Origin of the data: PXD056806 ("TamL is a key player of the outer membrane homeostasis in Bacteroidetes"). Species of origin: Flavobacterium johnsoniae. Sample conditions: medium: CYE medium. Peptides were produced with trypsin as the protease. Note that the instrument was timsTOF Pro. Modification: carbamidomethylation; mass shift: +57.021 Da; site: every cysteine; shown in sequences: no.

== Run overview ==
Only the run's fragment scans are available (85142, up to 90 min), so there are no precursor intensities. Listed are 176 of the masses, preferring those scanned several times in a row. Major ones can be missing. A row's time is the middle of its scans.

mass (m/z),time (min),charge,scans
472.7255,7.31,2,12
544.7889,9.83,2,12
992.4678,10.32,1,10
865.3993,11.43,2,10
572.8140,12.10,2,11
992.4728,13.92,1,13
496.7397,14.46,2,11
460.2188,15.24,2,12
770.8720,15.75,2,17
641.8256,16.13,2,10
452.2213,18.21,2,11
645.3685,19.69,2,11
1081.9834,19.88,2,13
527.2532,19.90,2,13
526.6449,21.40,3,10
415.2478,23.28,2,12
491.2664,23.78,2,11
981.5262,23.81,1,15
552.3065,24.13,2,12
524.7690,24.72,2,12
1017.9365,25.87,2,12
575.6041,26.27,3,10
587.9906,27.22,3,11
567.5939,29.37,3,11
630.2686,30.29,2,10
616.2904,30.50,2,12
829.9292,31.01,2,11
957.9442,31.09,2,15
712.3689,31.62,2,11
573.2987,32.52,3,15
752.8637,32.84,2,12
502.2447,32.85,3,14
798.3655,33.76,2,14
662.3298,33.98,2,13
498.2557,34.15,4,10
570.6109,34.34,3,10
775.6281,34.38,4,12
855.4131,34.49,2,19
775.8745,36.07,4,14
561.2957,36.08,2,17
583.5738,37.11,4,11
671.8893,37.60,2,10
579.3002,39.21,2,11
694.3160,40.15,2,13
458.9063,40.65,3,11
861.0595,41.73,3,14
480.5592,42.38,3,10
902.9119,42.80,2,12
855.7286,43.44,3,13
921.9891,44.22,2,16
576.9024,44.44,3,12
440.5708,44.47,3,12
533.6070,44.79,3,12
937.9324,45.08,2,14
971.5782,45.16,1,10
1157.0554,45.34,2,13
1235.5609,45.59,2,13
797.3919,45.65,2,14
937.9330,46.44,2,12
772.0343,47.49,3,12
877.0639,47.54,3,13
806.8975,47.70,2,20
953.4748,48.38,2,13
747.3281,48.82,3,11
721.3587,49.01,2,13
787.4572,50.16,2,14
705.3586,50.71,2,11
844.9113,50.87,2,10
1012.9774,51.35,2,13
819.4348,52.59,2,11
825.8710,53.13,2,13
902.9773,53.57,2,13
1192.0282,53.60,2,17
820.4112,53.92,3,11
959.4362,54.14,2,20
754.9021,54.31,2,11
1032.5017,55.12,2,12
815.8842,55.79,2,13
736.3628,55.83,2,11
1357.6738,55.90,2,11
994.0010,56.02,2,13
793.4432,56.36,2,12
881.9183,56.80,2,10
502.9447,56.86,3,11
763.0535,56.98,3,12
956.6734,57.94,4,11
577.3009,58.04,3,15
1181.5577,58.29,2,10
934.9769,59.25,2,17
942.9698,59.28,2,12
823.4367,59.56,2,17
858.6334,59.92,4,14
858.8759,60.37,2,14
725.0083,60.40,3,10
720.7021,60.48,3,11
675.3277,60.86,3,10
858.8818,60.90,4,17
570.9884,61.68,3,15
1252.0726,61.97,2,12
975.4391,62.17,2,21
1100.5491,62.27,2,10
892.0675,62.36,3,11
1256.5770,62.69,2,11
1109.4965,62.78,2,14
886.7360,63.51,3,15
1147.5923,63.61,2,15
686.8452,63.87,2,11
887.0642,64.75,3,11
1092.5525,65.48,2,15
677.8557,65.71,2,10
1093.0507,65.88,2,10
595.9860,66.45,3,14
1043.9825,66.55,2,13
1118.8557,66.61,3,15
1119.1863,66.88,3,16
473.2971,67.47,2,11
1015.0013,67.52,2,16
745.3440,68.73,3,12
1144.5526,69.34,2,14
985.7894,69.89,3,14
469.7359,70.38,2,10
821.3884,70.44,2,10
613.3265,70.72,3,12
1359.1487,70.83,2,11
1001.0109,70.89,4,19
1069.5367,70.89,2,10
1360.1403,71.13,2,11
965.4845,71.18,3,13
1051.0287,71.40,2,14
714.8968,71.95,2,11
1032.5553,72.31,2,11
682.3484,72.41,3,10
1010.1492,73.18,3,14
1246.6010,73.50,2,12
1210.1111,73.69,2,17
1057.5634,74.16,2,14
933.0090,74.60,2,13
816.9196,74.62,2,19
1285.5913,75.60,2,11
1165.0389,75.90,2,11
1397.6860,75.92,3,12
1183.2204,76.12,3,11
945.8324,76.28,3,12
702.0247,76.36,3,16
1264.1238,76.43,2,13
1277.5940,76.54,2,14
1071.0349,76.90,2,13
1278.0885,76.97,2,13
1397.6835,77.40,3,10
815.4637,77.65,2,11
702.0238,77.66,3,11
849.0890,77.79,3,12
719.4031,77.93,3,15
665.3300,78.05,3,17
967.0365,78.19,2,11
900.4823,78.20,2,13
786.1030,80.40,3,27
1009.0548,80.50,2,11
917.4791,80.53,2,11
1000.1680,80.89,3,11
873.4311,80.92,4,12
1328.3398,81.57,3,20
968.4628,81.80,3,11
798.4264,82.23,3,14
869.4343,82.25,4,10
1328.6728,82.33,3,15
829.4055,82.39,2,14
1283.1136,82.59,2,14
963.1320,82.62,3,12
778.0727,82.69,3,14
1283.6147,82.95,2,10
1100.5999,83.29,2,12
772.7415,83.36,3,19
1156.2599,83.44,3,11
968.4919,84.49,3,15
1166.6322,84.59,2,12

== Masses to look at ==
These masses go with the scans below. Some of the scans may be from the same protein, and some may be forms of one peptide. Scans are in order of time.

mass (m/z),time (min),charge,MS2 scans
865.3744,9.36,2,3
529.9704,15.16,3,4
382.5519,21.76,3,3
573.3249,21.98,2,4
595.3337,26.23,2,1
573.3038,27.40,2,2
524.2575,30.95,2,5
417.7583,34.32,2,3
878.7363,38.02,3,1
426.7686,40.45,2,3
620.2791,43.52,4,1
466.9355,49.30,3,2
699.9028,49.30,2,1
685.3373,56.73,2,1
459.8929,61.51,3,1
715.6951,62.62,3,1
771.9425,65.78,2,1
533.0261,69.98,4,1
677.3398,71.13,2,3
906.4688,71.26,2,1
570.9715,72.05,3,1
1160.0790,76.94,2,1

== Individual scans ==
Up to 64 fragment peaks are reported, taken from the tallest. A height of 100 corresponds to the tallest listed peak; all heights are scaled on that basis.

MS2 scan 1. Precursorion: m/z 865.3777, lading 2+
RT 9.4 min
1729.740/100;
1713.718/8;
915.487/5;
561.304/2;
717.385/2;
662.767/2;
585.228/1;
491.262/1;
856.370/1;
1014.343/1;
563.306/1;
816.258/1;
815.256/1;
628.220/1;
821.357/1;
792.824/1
Ions assigned: 561.304 y5 | 717.385 y7 | 915.487 y9 | 815.256 b6 | 585.228 b10 2+ | 662.767 b12-NH3 2+ | 856.370 p-H2O 2+ | 1729.740 p | 816.258 b6 isotope
Potential peptides:
#1 CHNNECPTGVATQNK - 60%

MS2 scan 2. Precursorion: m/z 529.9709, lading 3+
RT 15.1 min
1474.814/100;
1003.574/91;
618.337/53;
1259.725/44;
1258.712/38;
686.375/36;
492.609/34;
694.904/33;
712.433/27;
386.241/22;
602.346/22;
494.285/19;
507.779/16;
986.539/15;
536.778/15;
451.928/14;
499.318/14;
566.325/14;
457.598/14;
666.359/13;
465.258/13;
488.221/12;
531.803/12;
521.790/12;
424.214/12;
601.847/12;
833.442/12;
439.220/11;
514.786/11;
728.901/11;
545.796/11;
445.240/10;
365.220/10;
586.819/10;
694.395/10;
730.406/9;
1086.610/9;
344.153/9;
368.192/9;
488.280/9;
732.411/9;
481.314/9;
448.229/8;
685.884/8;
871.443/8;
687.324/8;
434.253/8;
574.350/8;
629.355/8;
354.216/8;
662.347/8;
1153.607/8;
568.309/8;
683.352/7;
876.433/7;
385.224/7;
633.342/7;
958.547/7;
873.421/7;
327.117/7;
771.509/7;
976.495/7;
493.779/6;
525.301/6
Ions assigned: 386.241 y4 | 499.318 y5 | 712.433 y8 | 1003.574 y11 | 566.325 y12 2+ | 1259.725 y14 | 694.395 y15 2+ | 1474.814 y16 | 601.847 b13 2+ | 685.884 b15 2+ | 445.240 y10-NH3 2+ | 986.539 y11-NH3 | 493.779 y11-NH3 2+ | 728.901 y16-H2O 2+ | 368.192 b4-H2O | 568.309 b6-NH3 | 536.778 b12-NH3 2+ | 354.216 GAKP internal
Potential peptides:
#1 LSQGAKPGHGGVLPAAK - 99%

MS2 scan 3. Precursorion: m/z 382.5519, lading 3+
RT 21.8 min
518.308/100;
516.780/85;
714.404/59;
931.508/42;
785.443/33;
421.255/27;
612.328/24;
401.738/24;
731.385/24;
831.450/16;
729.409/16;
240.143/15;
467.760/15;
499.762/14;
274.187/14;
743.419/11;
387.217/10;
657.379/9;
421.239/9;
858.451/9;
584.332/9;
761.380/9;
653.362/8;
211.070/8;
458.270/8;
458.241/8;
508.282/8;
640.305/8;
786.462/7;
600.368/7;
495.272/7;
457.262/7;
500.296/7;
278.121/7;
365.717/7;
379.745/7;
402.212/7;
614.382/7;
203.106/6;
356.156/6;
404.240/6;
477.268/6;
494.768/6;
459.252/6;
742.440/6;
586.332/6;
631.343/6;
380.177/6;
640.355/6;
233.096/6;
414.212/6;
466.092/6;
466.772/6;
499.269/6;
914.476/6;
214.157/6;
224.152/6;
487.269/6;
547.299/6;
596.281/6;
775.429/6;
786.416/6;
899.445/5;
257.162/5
Ions assigned: 274.187 y2 | 421.255 y3 | 518.308 y4 | 401.738 y7 2+ | 931.508 y8 | 516.780 y9 2+ | 257.162 y2-NH3 | 500.296 y4-H2O | 657.379 y5-NH3 | 714.404 y6-NH3 | 785.443 y7-NH3 | 914.476 y8-NH3 | 477.268 b9-H2O 2+ | 414.212 EAGR internal
Potential peptides:
#1 ITEAGRPFVR - 99%

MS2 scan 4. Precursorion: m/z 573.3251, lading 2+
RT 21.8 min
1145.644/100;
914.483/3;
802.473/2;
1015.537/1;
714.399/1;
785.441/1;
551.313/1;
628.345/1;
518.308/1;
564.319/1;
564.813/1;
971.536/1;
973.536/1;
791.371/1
Ions assigned: 518.308 y4 | 802.473 y7 | 628.345 b6 | 971.536 b9 | 714.399 y6-NH3 | 785.441 y7-NH3 | 914.483 y8-NH3 | 1015.537 y9-NH3 | 564.319 p-H2O 2+ | 564.813 p-NH3 2+ | 1145.644 p
Potential peptides:
#1 ITEAGRPFVR - 90%

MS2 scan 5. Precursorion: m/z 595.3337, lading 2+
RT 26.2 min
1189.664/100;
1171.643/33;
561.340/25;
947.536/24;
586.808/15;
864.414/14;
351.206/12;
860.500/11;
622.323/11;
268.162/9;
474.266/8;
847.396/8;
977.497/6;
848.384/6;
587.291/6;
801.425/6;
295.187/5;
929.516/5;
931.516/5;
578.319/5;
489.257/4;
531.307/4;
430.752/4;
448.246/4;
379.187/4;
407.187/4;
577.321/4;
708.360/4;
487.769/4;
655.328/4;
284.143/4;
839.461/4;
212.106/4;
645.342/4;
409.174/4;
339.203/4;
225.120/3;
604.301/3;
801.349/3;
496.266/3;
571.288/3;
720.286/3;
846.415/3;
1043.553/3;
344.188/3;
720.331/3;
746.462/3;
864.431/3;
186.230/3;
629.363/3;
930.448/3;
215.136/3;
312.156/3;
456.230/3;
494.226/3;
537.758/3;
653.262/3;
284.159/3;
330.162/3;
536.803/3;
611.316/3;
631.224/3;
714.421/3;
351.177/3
Ions assigned: 351.206 y3 | 561.340 y5 | 746.462 y7 | 860.500 y8 | 430.752 y8 2+ | 947.536 y9 | 474.266 y9 2+ | 330.162 b3 | 839.461 b8 | 1043.553 b10 | 929.516 y9-H2O | 225.120 b2-H2O | 312.156 b3-H2O | 611.316 b6-H2O | 708.360 b7-H2O | 215.136 a2 | 586.808 p-NH3 2+ | 1189.664 p
Potential peptides:
#1 ELSNGKPIGFK - 99%

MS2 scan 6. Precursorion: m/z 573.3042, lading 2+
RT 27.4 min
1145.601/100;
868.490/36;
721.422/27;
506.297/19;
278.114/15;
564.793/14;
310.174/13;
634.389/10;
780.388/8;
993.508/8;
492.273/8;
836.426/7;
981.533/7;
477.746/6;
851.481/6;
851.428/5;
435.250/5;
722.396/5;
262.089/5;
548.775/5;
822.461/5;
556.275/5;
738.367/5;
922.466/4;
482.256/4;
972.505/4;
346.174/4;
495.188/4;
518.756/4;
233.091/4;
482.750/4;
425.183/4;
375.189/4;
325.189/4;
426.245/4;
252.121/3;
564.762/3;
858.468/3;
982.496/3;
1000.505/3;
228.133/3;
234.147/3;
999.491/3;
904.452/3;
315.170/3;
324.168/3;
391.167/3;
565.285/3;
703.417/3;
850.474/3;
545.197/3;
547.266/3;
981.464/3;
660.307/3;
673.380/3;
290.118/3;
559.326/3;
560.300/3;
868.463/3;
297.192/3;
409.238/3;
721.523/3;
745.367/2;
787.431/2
Ions assigned: 310.174 y2 | 409.238 y3 | 506.297 y4 | 634.389 y5 | 721.422 y6 | 868.490 y7 | 278.114 b2 | 425.183 b3 | 836.426 b7 | 999.491 b8 | 703.417 y6-H2O | 850.474 y7-H2O | 495.188 b4-NH3 | 564.793 p-NH3 2+ | 1145.601 p
Potential peptides:
#1 YNFSKPVYK - 99%

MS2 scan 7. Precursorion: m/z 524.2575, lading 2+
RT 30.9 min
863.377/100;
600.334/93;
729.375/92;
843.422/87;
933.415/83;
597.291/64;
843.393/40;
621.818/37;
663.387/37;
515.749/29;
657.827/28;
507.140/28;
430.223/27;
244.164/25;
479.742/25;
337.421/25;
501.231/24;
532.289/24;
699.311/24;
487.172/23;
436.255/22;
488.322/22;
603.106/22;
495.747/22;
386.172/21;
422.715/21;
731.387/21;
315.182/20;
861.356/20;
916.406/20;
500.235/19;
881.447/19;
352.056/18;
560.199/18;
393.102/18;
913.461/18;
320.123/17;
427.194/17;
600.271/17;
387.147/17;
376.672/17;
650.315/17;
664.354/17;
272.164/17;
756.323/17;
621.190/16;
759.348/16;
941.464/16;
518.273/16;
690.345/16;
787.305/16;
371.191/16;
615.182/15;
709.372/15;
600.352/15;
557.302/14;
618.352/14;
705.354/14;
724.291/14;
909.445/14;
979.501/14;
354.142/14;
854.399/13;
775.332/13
Ions assigned: 244.164 y2 | 600.334 y5 | 729.375 y6 | 843.422 y7 | 495.747 y8 2+ | 560.199 b5-NH3 | 515.749 p-NH3 2+
Potential peptides:
#1 GFNEENLPK - 99%

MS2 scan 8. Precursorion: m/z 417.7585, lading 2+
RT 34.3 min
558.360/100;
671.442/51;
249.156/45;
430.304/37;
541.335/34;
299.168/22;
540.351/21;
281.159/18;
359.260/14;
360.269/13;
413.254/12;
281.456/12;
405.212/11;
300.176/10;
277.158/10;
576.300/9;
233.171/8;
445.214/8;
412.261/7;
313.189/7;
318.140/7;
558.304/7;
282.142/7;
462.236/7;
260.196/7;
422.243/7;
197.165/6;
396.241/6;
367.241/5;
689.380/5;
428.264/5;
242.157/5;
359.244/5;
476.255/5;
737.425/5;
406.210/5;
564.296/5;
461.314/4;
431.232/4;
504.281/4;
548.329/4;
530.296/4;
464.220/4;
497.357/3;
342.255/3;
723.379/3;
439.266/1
Ions assigned: 260.196 y2 | 359.260 y3 | 430.304 y4 | 558.360 y5 | 671.442 y6 | 277.158 b2 | 405.212 b3 | 476.255 b4 | 541.335 y5-NH3 | 249.156 a2 | 299.168 QAV internal | 313.189 IQA internal
Potential peptides:
#1 YIQAVLK - 99%

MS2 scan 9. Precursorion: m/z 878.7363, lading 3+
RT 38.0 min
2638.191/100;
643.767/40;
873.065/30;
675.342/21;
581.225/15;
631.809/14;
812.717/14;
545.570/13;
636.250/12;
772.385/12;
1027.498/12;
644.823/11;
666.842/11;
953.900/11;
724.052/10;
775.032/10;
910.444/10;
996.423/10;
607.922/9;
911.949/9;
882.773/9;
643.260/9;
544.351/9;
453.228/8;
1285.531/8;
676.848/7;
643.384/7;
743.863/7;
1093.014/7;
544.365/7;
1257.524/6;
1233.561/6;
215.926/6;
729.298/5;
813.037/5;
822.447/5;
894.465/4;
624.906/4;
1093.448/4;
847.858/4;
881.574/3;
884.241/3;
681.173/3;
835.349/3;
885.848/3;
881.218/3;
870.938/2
Ions assigned: 544.351 y4 | 822.447 y6 | 675.342 y11 2+ | 743.863 y12 2+ | 772.385 y13 2+ | 910.444 y15 2+ | 1027.498 y17 2+ | 581.225 b5 | 1285.531 b11 | 643.260 b11 2+ | 666.842 y11-NH3 2+ | 847.858 b15-NH3 2+ | 1257.524 a11 | 873.065 p-NH3 3+
Potential peptides:
#1 AENHEFSFEGHPNNTTYDQLKR - 90%

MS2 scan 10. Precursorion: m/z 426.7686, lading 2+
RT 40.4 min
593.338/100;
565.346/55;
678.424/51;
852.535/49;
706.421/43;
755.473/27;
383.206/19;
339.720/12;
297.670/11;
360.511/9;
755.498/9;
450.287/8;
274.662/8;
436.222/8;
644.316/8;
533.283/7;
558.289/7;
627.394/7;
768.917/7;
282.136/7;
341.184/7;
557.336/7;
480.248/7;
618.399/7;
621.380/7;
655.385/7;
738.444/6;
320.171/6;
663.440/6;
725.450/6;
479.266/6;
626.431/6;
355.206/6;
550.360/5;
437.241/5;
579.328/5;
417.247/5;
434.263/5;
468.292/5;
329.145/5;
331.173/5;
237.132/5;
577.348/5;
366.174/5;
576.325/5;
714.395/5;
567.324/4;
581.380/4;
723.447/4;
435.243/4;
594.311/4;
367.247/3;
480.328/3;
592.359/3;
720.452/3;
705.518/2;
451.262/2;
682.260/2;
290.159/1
Ions assigned: 626.431 y5 | 755.473 y6 | 383.206 b3 | 593.338 b5 | 706.421 b6 | 738.444 y6-NH3 | 366.174 b3-NH3 | 355.206 a3 | 565.346 a5 | 678.424 a6 | 480.328 RPLI internal
Potential peptides:
#1 PERPLIK - 99%

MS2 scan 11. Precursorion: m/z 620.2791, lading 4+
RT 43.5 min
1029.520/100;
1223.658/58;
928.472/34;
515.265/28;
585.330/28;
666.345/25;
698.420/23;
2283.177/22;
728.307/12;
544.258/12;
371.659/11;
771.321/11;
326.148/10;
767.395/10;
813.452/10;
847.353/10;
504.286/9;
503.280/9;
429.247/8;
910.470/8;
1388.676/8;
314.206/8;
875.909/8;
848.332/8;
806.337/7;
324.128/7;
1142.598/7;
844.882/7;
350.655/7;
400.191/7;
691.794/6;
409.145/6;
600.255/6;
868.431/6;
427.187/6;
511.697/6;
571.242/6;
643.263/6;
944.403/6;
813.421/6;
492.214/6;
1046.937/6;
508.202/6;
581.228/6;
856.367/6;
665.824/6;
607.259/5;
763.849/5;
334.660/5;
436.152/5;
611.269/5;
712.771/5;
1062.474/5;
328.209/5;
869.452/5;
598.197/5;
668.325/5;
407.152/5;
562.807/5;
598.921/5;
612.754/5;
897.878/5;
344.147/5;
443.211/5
Compared with scan 9, the neutral mass is about 156.10 Da lighter. Shared peaks include scan 9's b5 and b11 2+. Moved by the same mass, divided by the ion's charge: that scan's y6 to 666.345 (y5 here), y12 2+ to 665.824 (y11 2+ here).
Ions assigned: 503.280 y4 | 666.345 y5 | 767.395 y6 | 868.431 y7 | 665.824 y11 2+ | 875.909 y15 2+ | 581.228 b5 | 728.307 b6 | 643.263 b11 2+ | 691.794 b12 2+ | 856.367 b15 2+ | 571.242 b15 3+ | 944.403 b8-H2O | 847.353 b15-H2O 2+ | 897.878 b16-H2O 2+
Potential peptides:
#1 AENHEFSFEGHPNNTTYDQLK - 90%
Looks chimeric with: VLTNDLGVNPAK, charge 2, m/z 620.85; its peaks: 314.206 b3 | 429.247 y4 | 698.420 y7 | 813.452 y8

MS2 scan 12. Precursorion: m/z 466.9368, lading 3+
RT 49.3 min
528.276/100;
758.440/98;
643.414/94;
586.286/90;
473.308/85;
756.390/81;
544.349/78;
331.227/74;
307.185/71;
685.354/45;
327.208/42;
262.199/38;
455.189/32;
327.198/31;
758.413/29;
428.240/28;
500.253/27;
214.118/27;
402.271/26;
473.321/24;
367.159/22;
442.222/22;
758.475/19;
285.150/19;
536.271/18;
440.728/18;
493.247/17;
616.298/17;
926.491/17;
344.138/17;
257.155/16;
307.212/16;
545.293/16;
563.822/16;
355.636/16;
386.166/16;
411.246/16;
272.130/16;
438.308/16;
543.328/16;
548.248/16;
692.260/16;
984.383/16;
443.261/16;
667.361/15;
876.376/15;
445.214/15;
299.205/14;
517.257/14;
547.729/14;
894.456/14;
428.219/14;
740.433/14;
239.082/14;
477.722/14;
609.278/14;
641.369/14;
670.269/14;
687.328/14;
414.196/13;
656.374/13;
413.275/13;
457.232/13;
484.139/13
Ions assigned: 402.271 y4 | 473.308 y5 | 544.349 y6 | 643.414 y7 | 758.440 y8 | 299.205 b3 | 528.276 b5 | 641.369 b6 | 756.390 b7 | 926.491 b9 | 740.433 y8-H2O | 214.118 AAA internal
Potential peptides:
#1 AVKNDIDVAAAALK - 99%

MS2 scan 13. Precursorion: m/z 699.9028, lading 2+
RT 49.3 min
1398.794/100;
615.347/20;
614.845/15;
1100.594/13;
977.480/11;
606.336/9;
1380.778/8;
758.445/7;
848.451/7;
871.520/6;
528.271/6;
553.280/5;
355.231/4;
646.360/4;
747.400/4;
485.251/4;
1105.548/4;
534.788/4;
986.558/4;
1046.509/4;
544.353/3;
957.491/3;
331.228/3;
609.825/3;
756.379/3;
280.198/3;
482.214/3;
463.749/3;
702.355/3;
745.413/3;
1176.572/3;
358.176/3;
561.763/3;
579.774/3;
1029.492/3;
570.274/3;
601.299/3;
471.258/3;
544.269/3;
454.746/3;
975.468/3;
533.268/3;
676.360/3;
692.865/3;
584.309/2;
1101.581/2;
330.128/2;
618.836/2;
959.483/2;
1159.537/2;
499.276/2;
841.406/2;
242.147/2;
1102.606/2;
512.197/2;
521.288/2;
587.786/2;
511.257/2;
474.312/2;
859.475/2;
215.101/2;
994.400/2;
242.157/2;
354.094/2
The same neutral mass as scan 12, at another charge and at about the same time. Shared peaks include that scan's b5, b7, y6 and y8.
Ions assigned: 331.228 y3 | 544.353 y6 | 758.445 y8 | 871.520 y9 | 986.558 y10 | 1100.594 y11 | 614.845 y12 2+ | 528.271 b5 | 756.379 b7 | 463.749 b9 2+ | 499.276 b10 2+ | 534.788 b11 2+ | 606.336 y12-NH3 2+ | 511.257 b5-NH3 | 454.746 b9-H2O 2+ | 1398.794 p | 471.258 KNDI internal | 615.347 y12 2+ isotope
Potential peptides:
#1 AVKNDIDVAAAALK - 99%
Looks chimeric with: LLQADDVITNNGK, charge 2, m/z 700.87; its peaks: 355.231 b3 | 533.268 y5 | 975.468 y9 | 1046.509 y10

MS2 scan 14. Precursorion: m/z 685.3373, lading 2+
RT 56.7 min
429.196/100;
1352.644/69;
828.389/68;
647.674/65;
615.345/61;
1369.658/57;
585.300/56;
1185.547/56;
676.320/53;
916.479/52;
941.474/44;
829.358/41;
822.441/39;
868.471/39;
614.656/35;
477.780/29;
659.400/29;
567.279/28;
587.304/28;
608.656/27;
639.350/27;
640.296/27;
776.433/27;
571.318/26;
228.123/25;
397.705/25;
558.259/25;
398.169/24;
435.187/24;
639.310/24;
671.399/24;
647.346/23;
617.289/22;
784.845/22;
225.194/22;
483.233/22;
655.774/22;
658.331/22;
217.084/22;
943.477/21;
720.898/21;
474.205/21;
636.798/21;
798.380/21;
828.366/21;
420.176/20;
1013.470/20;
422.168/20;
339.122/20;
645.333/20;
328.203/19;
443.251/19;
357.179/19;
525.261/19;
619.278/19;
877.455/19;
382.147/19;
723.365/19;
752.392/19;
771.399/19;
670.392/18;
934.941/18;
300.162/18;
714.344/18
Ions assigned: 435.187 y4-H2O | 525.261 b5-H2O | 639.310 b6-H2O | 640.296 b6-NH3 | 752.392 b7-H2O | 567.279 b10-H2O 2+ | 676.320 p-H2O 2+ | 1369.658 p
Potential peptides:
#1 KSPETNLFSM[+15.9949]TV - 60%

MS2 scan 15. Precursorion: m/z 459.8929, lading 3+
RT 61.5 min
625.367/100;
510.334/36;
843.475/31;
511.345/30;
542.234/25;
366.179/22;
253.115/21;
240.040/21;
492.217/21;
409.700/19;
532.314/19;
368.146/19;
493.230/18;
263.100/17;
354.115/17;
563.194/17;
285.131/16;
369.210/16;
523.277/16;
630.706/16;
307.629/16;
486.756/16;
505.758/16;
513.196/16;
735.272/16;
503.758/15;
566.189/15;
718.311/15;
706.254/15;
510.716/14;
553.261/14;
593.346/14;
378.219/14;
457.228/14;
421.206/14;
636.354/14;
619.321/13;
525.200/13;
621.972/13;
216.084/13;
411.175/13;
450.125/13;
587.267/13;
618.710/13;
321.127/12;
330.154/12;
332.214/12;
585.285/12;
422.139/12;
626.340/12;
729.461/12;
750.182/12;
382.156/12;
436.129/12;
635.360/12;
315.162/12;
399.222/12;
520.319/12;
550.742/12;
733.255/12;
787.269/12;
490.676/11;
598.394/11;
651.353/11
Ions assigned: 510.334 y4 | 625.367 y5 | 843.475 y7 | 486.756 y8-H2O 2+ | 550.742 b9-H2O 2+
Potential peptides:
#1 NICM[+15.9949]AFDLHLK - 90%

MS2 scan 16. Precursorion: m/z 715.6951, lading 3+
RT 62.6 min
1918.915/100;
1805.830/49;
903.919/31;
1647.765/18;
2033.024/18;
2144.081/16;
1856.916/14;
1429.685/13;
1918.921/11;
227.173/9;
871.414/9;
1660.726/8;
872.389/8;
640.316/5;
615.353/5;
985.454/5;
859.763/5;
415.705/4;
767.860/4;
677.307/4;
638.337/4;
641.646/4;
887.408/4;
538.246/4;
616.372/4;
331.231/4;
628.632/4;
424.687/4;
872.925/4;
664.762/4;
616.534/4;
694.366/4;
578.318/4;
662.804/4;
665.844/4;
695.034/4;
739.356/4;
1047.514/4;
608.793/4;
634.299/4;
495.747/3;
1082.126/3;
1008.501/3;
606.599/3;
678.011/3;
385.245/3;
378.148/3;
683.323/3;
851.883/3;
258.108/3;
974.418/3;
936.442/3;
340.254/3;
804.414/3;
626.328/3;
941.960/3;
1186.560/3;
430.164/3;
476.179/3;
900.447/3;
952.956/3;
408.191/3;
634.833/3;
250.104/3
Ions assigned: 331.231 y3 | 615.353 y5 | 1047.514 y9 | 1647.765 y14 | 1805.830 y16 | 1918.915 y17 | 227.173 b2 | 340.254 b3 | 634.833 b12 2+ | 626.328 b12-NH3 2+
Potential peptides:
#1 LLLSANGYHEIGM[+15.9949]DHFALK - 90%

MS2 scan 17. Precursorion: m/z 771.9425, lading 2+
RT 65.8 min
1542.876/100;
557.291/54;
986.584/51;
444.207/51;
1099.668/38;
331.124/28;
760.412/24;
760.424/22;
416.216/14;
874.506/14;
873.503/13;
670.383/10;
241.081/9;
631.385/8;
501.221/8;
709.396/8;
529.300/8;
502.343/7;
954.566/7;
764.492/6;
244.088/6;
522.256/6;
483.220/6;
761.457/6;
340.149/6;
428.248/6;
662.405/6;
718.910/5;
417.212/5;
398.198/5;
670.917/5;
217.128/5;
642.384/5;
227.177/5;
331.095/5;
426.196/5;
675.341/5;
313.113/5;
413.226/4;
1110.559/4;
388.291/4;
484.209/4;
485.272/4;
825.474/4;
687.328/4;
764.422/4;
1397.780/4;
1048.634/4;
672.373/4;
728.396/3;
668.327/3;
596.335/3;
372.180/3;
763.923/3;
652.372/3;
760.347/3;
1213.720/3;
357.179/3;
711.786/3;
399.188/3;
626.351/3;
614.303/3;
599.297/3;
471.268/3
Ions assigned: 388.291 y3 | 502.343 y4 | 631.385 y5 | 760.424 y6 | 873.503 y7 | 986.584 y8 | 1099.668 y9 | 670.917 y11 2+ | 331.124 b3 | 444.207 b4 | 557.291 b5 | 670.383 b6 | 428.248 y7-H2O 2+ | 662.405 y11-NH3 2+ | 313.113 b3-H2O | 426.196 b4-H2O | 652.372 b6-H2O | 416.216 a4 | 529.300 a5 | 642.384 a6 | 1542.876 p | 227.177 LI internal | 357.179 DQL internal | 485.272 ENKI internal | 874.506 y7 isotope
Potential peptides:
#1 SDQLILIEENKIK - 99%

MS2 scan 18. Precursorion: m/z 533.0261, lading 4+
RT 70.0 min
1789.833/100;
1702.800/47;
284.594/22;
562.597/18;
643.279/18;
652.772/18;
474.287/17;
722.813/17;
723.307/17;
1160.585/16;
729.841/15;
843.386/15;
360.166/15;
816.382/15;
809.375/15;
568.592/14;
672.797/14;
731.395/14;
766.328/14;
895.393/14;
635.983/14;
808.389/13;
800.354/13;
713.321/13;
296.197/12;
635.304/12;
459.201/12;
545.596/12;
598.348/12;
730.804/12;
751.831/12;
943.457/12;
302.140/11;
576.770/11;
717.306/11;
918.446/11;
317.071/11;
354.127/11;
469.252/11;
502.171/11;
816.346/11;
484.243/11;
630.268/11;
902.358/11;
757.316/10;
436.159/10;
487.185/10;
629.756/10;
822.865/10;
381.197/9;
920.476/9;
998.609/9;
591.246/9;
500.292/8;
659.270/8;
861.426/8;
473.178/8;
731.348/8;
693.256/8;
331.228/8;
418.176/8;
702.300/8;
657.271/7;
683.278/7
Ions assigned: 331.228 y3 | 861.426 y7 | 918.446 y8 | 1160.585 y10 | 816.382 y14 2+ | 1702.800 y15 | 1789.833 y16 | 843.386 y15-NH3 2+ | 943.457 y17-NH3 2+ | 469.252 HFAL internal
Potential peptides:
#1 LLLSANGYHEIGMDHFALK - 90%

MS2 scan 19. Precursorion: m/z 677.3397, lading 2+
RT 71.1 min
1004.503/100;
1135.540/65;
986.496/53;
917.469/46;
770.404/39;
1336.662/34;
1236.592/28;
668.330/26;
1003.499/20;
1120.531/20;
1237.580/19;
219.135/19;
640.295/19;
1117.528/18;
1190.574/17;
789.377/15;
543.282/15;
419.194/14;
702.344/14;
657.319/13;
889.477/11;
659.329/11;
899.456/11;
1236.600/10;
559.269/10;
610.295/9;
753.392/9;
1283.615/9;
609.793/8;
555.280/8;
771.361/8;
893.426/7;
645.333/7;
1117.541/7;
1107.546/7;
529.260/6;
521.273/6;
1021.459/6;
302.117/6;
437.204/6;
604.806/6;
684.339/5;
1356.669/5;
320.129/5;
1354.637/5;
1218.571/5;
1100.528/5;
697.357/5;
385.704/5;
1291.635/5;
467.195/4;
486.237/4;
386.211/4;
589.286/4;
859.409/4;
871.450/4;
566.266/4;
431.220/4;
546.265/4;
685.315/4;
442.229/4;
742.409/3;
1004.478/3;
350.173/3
Ions assigned: 219.135 y2 | 350.173 y3 | 437.204 y4 | 697.357 y6 | 442.229 b4 | 543.282 b5 | 657.319 b6 | 770.404 b7 | 385.704 b7 2+ | 917.469 b8 | 1004.503 b9 | 1135.540 b10 | 1236.592 b11 | 419.194 y4-H2O | 566.266 y5-H2O | 1120.531 y10-H2O | 640.295 b6-NH3 | 899.456 b8-H2O | 986.496 b9-H2O | 1117.541 b10-H2O | 559.269 b10-H2O 2+ | 1218.571 b11-H2O | 609.793 b11-H2O 2+ | 742.409 a7 | 889.477 a8 | 1107.546 a10 | 668.330 p-H2O 2+ | 302.117 SMT-H2O internal | 320.129 SMT internal | 467.195 FSMT internal | 555.280 PETNL internal | 702.344 PETNLF internal | 610.295 b11-H2O 2+ isotope
Potential peptides:
#1 KSPETNLFSMTV - 99%

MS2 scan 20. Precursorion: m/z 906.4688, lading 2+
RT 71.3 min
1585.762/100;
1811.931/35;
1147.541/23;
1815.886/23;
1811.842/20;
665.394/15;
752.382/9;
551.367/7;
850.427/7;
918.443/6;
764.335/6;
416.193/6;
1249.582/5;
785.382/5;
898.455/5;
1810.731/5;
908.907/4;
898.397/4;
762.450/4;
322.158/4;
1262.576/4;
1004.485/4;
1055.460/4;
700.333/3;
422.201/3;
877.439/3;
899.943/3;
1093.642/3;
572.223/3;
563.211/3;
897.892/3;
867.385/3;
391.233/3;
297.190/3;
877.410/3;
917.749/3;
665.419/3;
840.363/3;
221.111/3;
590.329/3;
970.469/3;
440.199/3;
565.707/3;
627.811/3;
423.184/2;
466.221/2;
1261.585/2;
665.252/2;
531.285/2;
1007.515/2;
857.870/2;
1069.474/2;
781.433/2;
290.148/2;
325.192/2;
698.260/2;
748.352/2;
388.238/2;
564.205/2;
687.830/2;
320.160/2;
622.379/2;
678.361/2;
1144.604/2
Ions assigned: 290.148 y2 | 531.285 y4 | 678.361 y5 | 1147.541 y9 | 1261.585 y10 | 687.830 y11 2+ | 1585.762 y13 | 665.394 b6 | 762.450 b7 | 918.443 y7-NH3 | 1811.931 p
Potential peptides:
#1 ILPNLNPDEQFQLDR - 99%

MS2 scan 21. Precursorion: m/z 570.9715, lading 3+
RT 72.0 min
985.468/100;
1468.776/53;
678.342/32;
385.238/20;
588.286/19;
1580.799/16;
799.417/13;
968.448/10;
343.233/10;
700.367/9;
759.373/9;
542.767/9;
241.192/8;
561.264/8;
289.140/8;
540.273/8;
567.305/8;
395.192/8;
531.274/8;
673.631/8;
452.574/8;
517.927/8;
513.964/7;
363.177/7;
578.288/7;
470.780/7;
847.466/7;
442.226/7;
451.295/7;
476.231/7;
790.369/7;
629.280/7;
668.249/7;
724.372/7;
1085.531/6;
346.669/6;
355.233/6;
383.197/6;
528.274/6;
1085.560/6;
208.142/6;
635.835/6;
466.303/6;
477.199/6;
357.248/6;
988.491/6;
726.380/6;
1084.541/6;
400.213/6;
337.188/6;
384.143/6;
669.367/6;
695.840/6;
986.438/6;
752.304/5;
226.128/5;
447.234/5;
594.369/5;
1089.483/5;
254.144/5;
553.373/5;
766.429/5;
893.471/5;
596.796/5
Ions assigned: no assignments
Potential peptides: no reliable match

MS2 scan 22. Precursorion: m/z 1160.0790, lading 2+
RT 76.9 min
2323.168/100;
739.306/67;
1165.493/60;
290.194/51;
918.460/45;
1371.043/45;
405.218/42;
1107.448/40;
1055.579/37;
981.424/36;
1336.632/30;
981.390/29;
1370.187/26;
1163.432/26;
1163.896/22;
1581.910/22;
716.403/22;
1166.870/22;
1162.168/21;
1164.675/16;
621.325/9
Ions assigned: 981.390 y9 | 1165.493 y11 | 621.325 b6 | 1055.579 b10 | 716.403 b7-H2O
Potential peptides:
#1 IISGYSILHAVALGADMCNSAR - 60%

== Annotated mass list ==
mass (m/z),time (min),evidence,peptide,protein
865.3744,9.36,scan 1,CHNNECPTGVATQNK (uncertain),"Glutamate synthase domain-containing protein 2 (A0A1M5NX10), if the peptide is right"
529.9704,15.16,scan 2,LSQGAKPGHGGVLPAAK,Glutamate synthase domain-containing protein 2 (A0A1M5NX10)
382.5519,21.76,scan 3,ITEAGRPFVR,Coproporphyrinogen-III oxidase (A5FGU6)
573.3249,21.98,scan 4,ITEAGRPFVR,Coproporphyrinogen-III oxidase (A5FGU6)
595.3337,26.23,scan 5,ELSNGKPIGFK,Glutamate synthase domain-containing protein 2 (A0A1M5NX10)
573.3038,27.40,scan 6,YNFSKPVYK,Urease accessory protein UreH-like transmembrane domain-containing protein (A0A1M5PB55)
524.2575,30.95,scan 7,GFNEENLPK,Coproporphyrinogen-III oxidase (A5FGU6)
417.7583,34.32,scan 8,YIQAVLK,Coproporphyrinogen-III oxidase (A5FGU6)
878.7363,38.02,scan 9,AENHEFSFEGHPNNTTYDQLKR,Coproporphyrinogen-III oxidase (A5FGU6)
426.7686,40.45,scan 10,PERPLIK,Coproporphyrinogen-III oxidase (A5FGU6)
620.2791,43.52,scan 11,AENHEFSFEGHPNNTTYDQLK,Coproporphyrinogen-III oxidase (A5FGU6)
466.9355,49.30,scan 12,AVKNDIDVAAAALK,2-isopropylmalate synthase (A0A1M5ST16)
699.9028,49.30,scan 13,AVKNDIDVAAAALK,2-isopropylmalate synthase (A0A1M5ST16)
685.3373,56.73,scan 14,KSPETNLFSM[+15.9949]TV (uncertain),"Coproporphyrinogen-III oxidase (A5FGU6), if the peptide is right"
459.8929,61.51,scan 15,NICM[+15.9949]AFDLHLK,Coproporphyrinogen-III oxidase (A5FGU6)
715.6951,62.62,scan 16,LLLSANGYHEIGM[+15.9949]DHFALK,Coproporphyrinogen-III oxidase (A5FGU6)
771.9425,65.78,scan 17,SDQLILIEENKIK,Coproporphyrinogen-III oxidase (A5FGU6)
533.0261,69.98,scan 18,LLLSANGYHEIGMDHFALK,Coproporphyrinogen-III oxidase (A5FGU6)
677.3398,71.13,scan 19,KSPETNLFSMTV,Coproporphyrinogen-III oxidase (A5FGU6)
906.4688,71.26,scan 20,ILPNLNPDEQFQLDR,Aminopeptidase N (A5FFR3)
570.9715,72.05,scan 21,unlabelled,-
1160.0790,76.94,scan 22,IISGYSILHAVALGADMCNSAR (uncertain),"Glutamate synthase domain-containing protein 2 (A0A1M5NX10), if the peptide is right"

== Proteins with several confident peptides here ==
- Scans 2 and 5: 2 peptides of Glutamate synthase domain-containing protein 2 (SAMN05444388_105155, A0A1M5NX10). These scans cover residues 239-255 and 296-306 of its 504 residues. Scans 1 and 22 may belong here too.
- Scans 3, 4, 7, 8, 9, 10, 11, 15, 16, 17, 18 and 19: 10 peptides of Coproporphyrinogen-III oxidase (Fjoh_2542, A5FGU6). These scans cover residues 84-90, 100-106, 137-158, 255-263, 276-294, 408-441 and 443-454 of its 454 residues. Scan 14 may belong here too.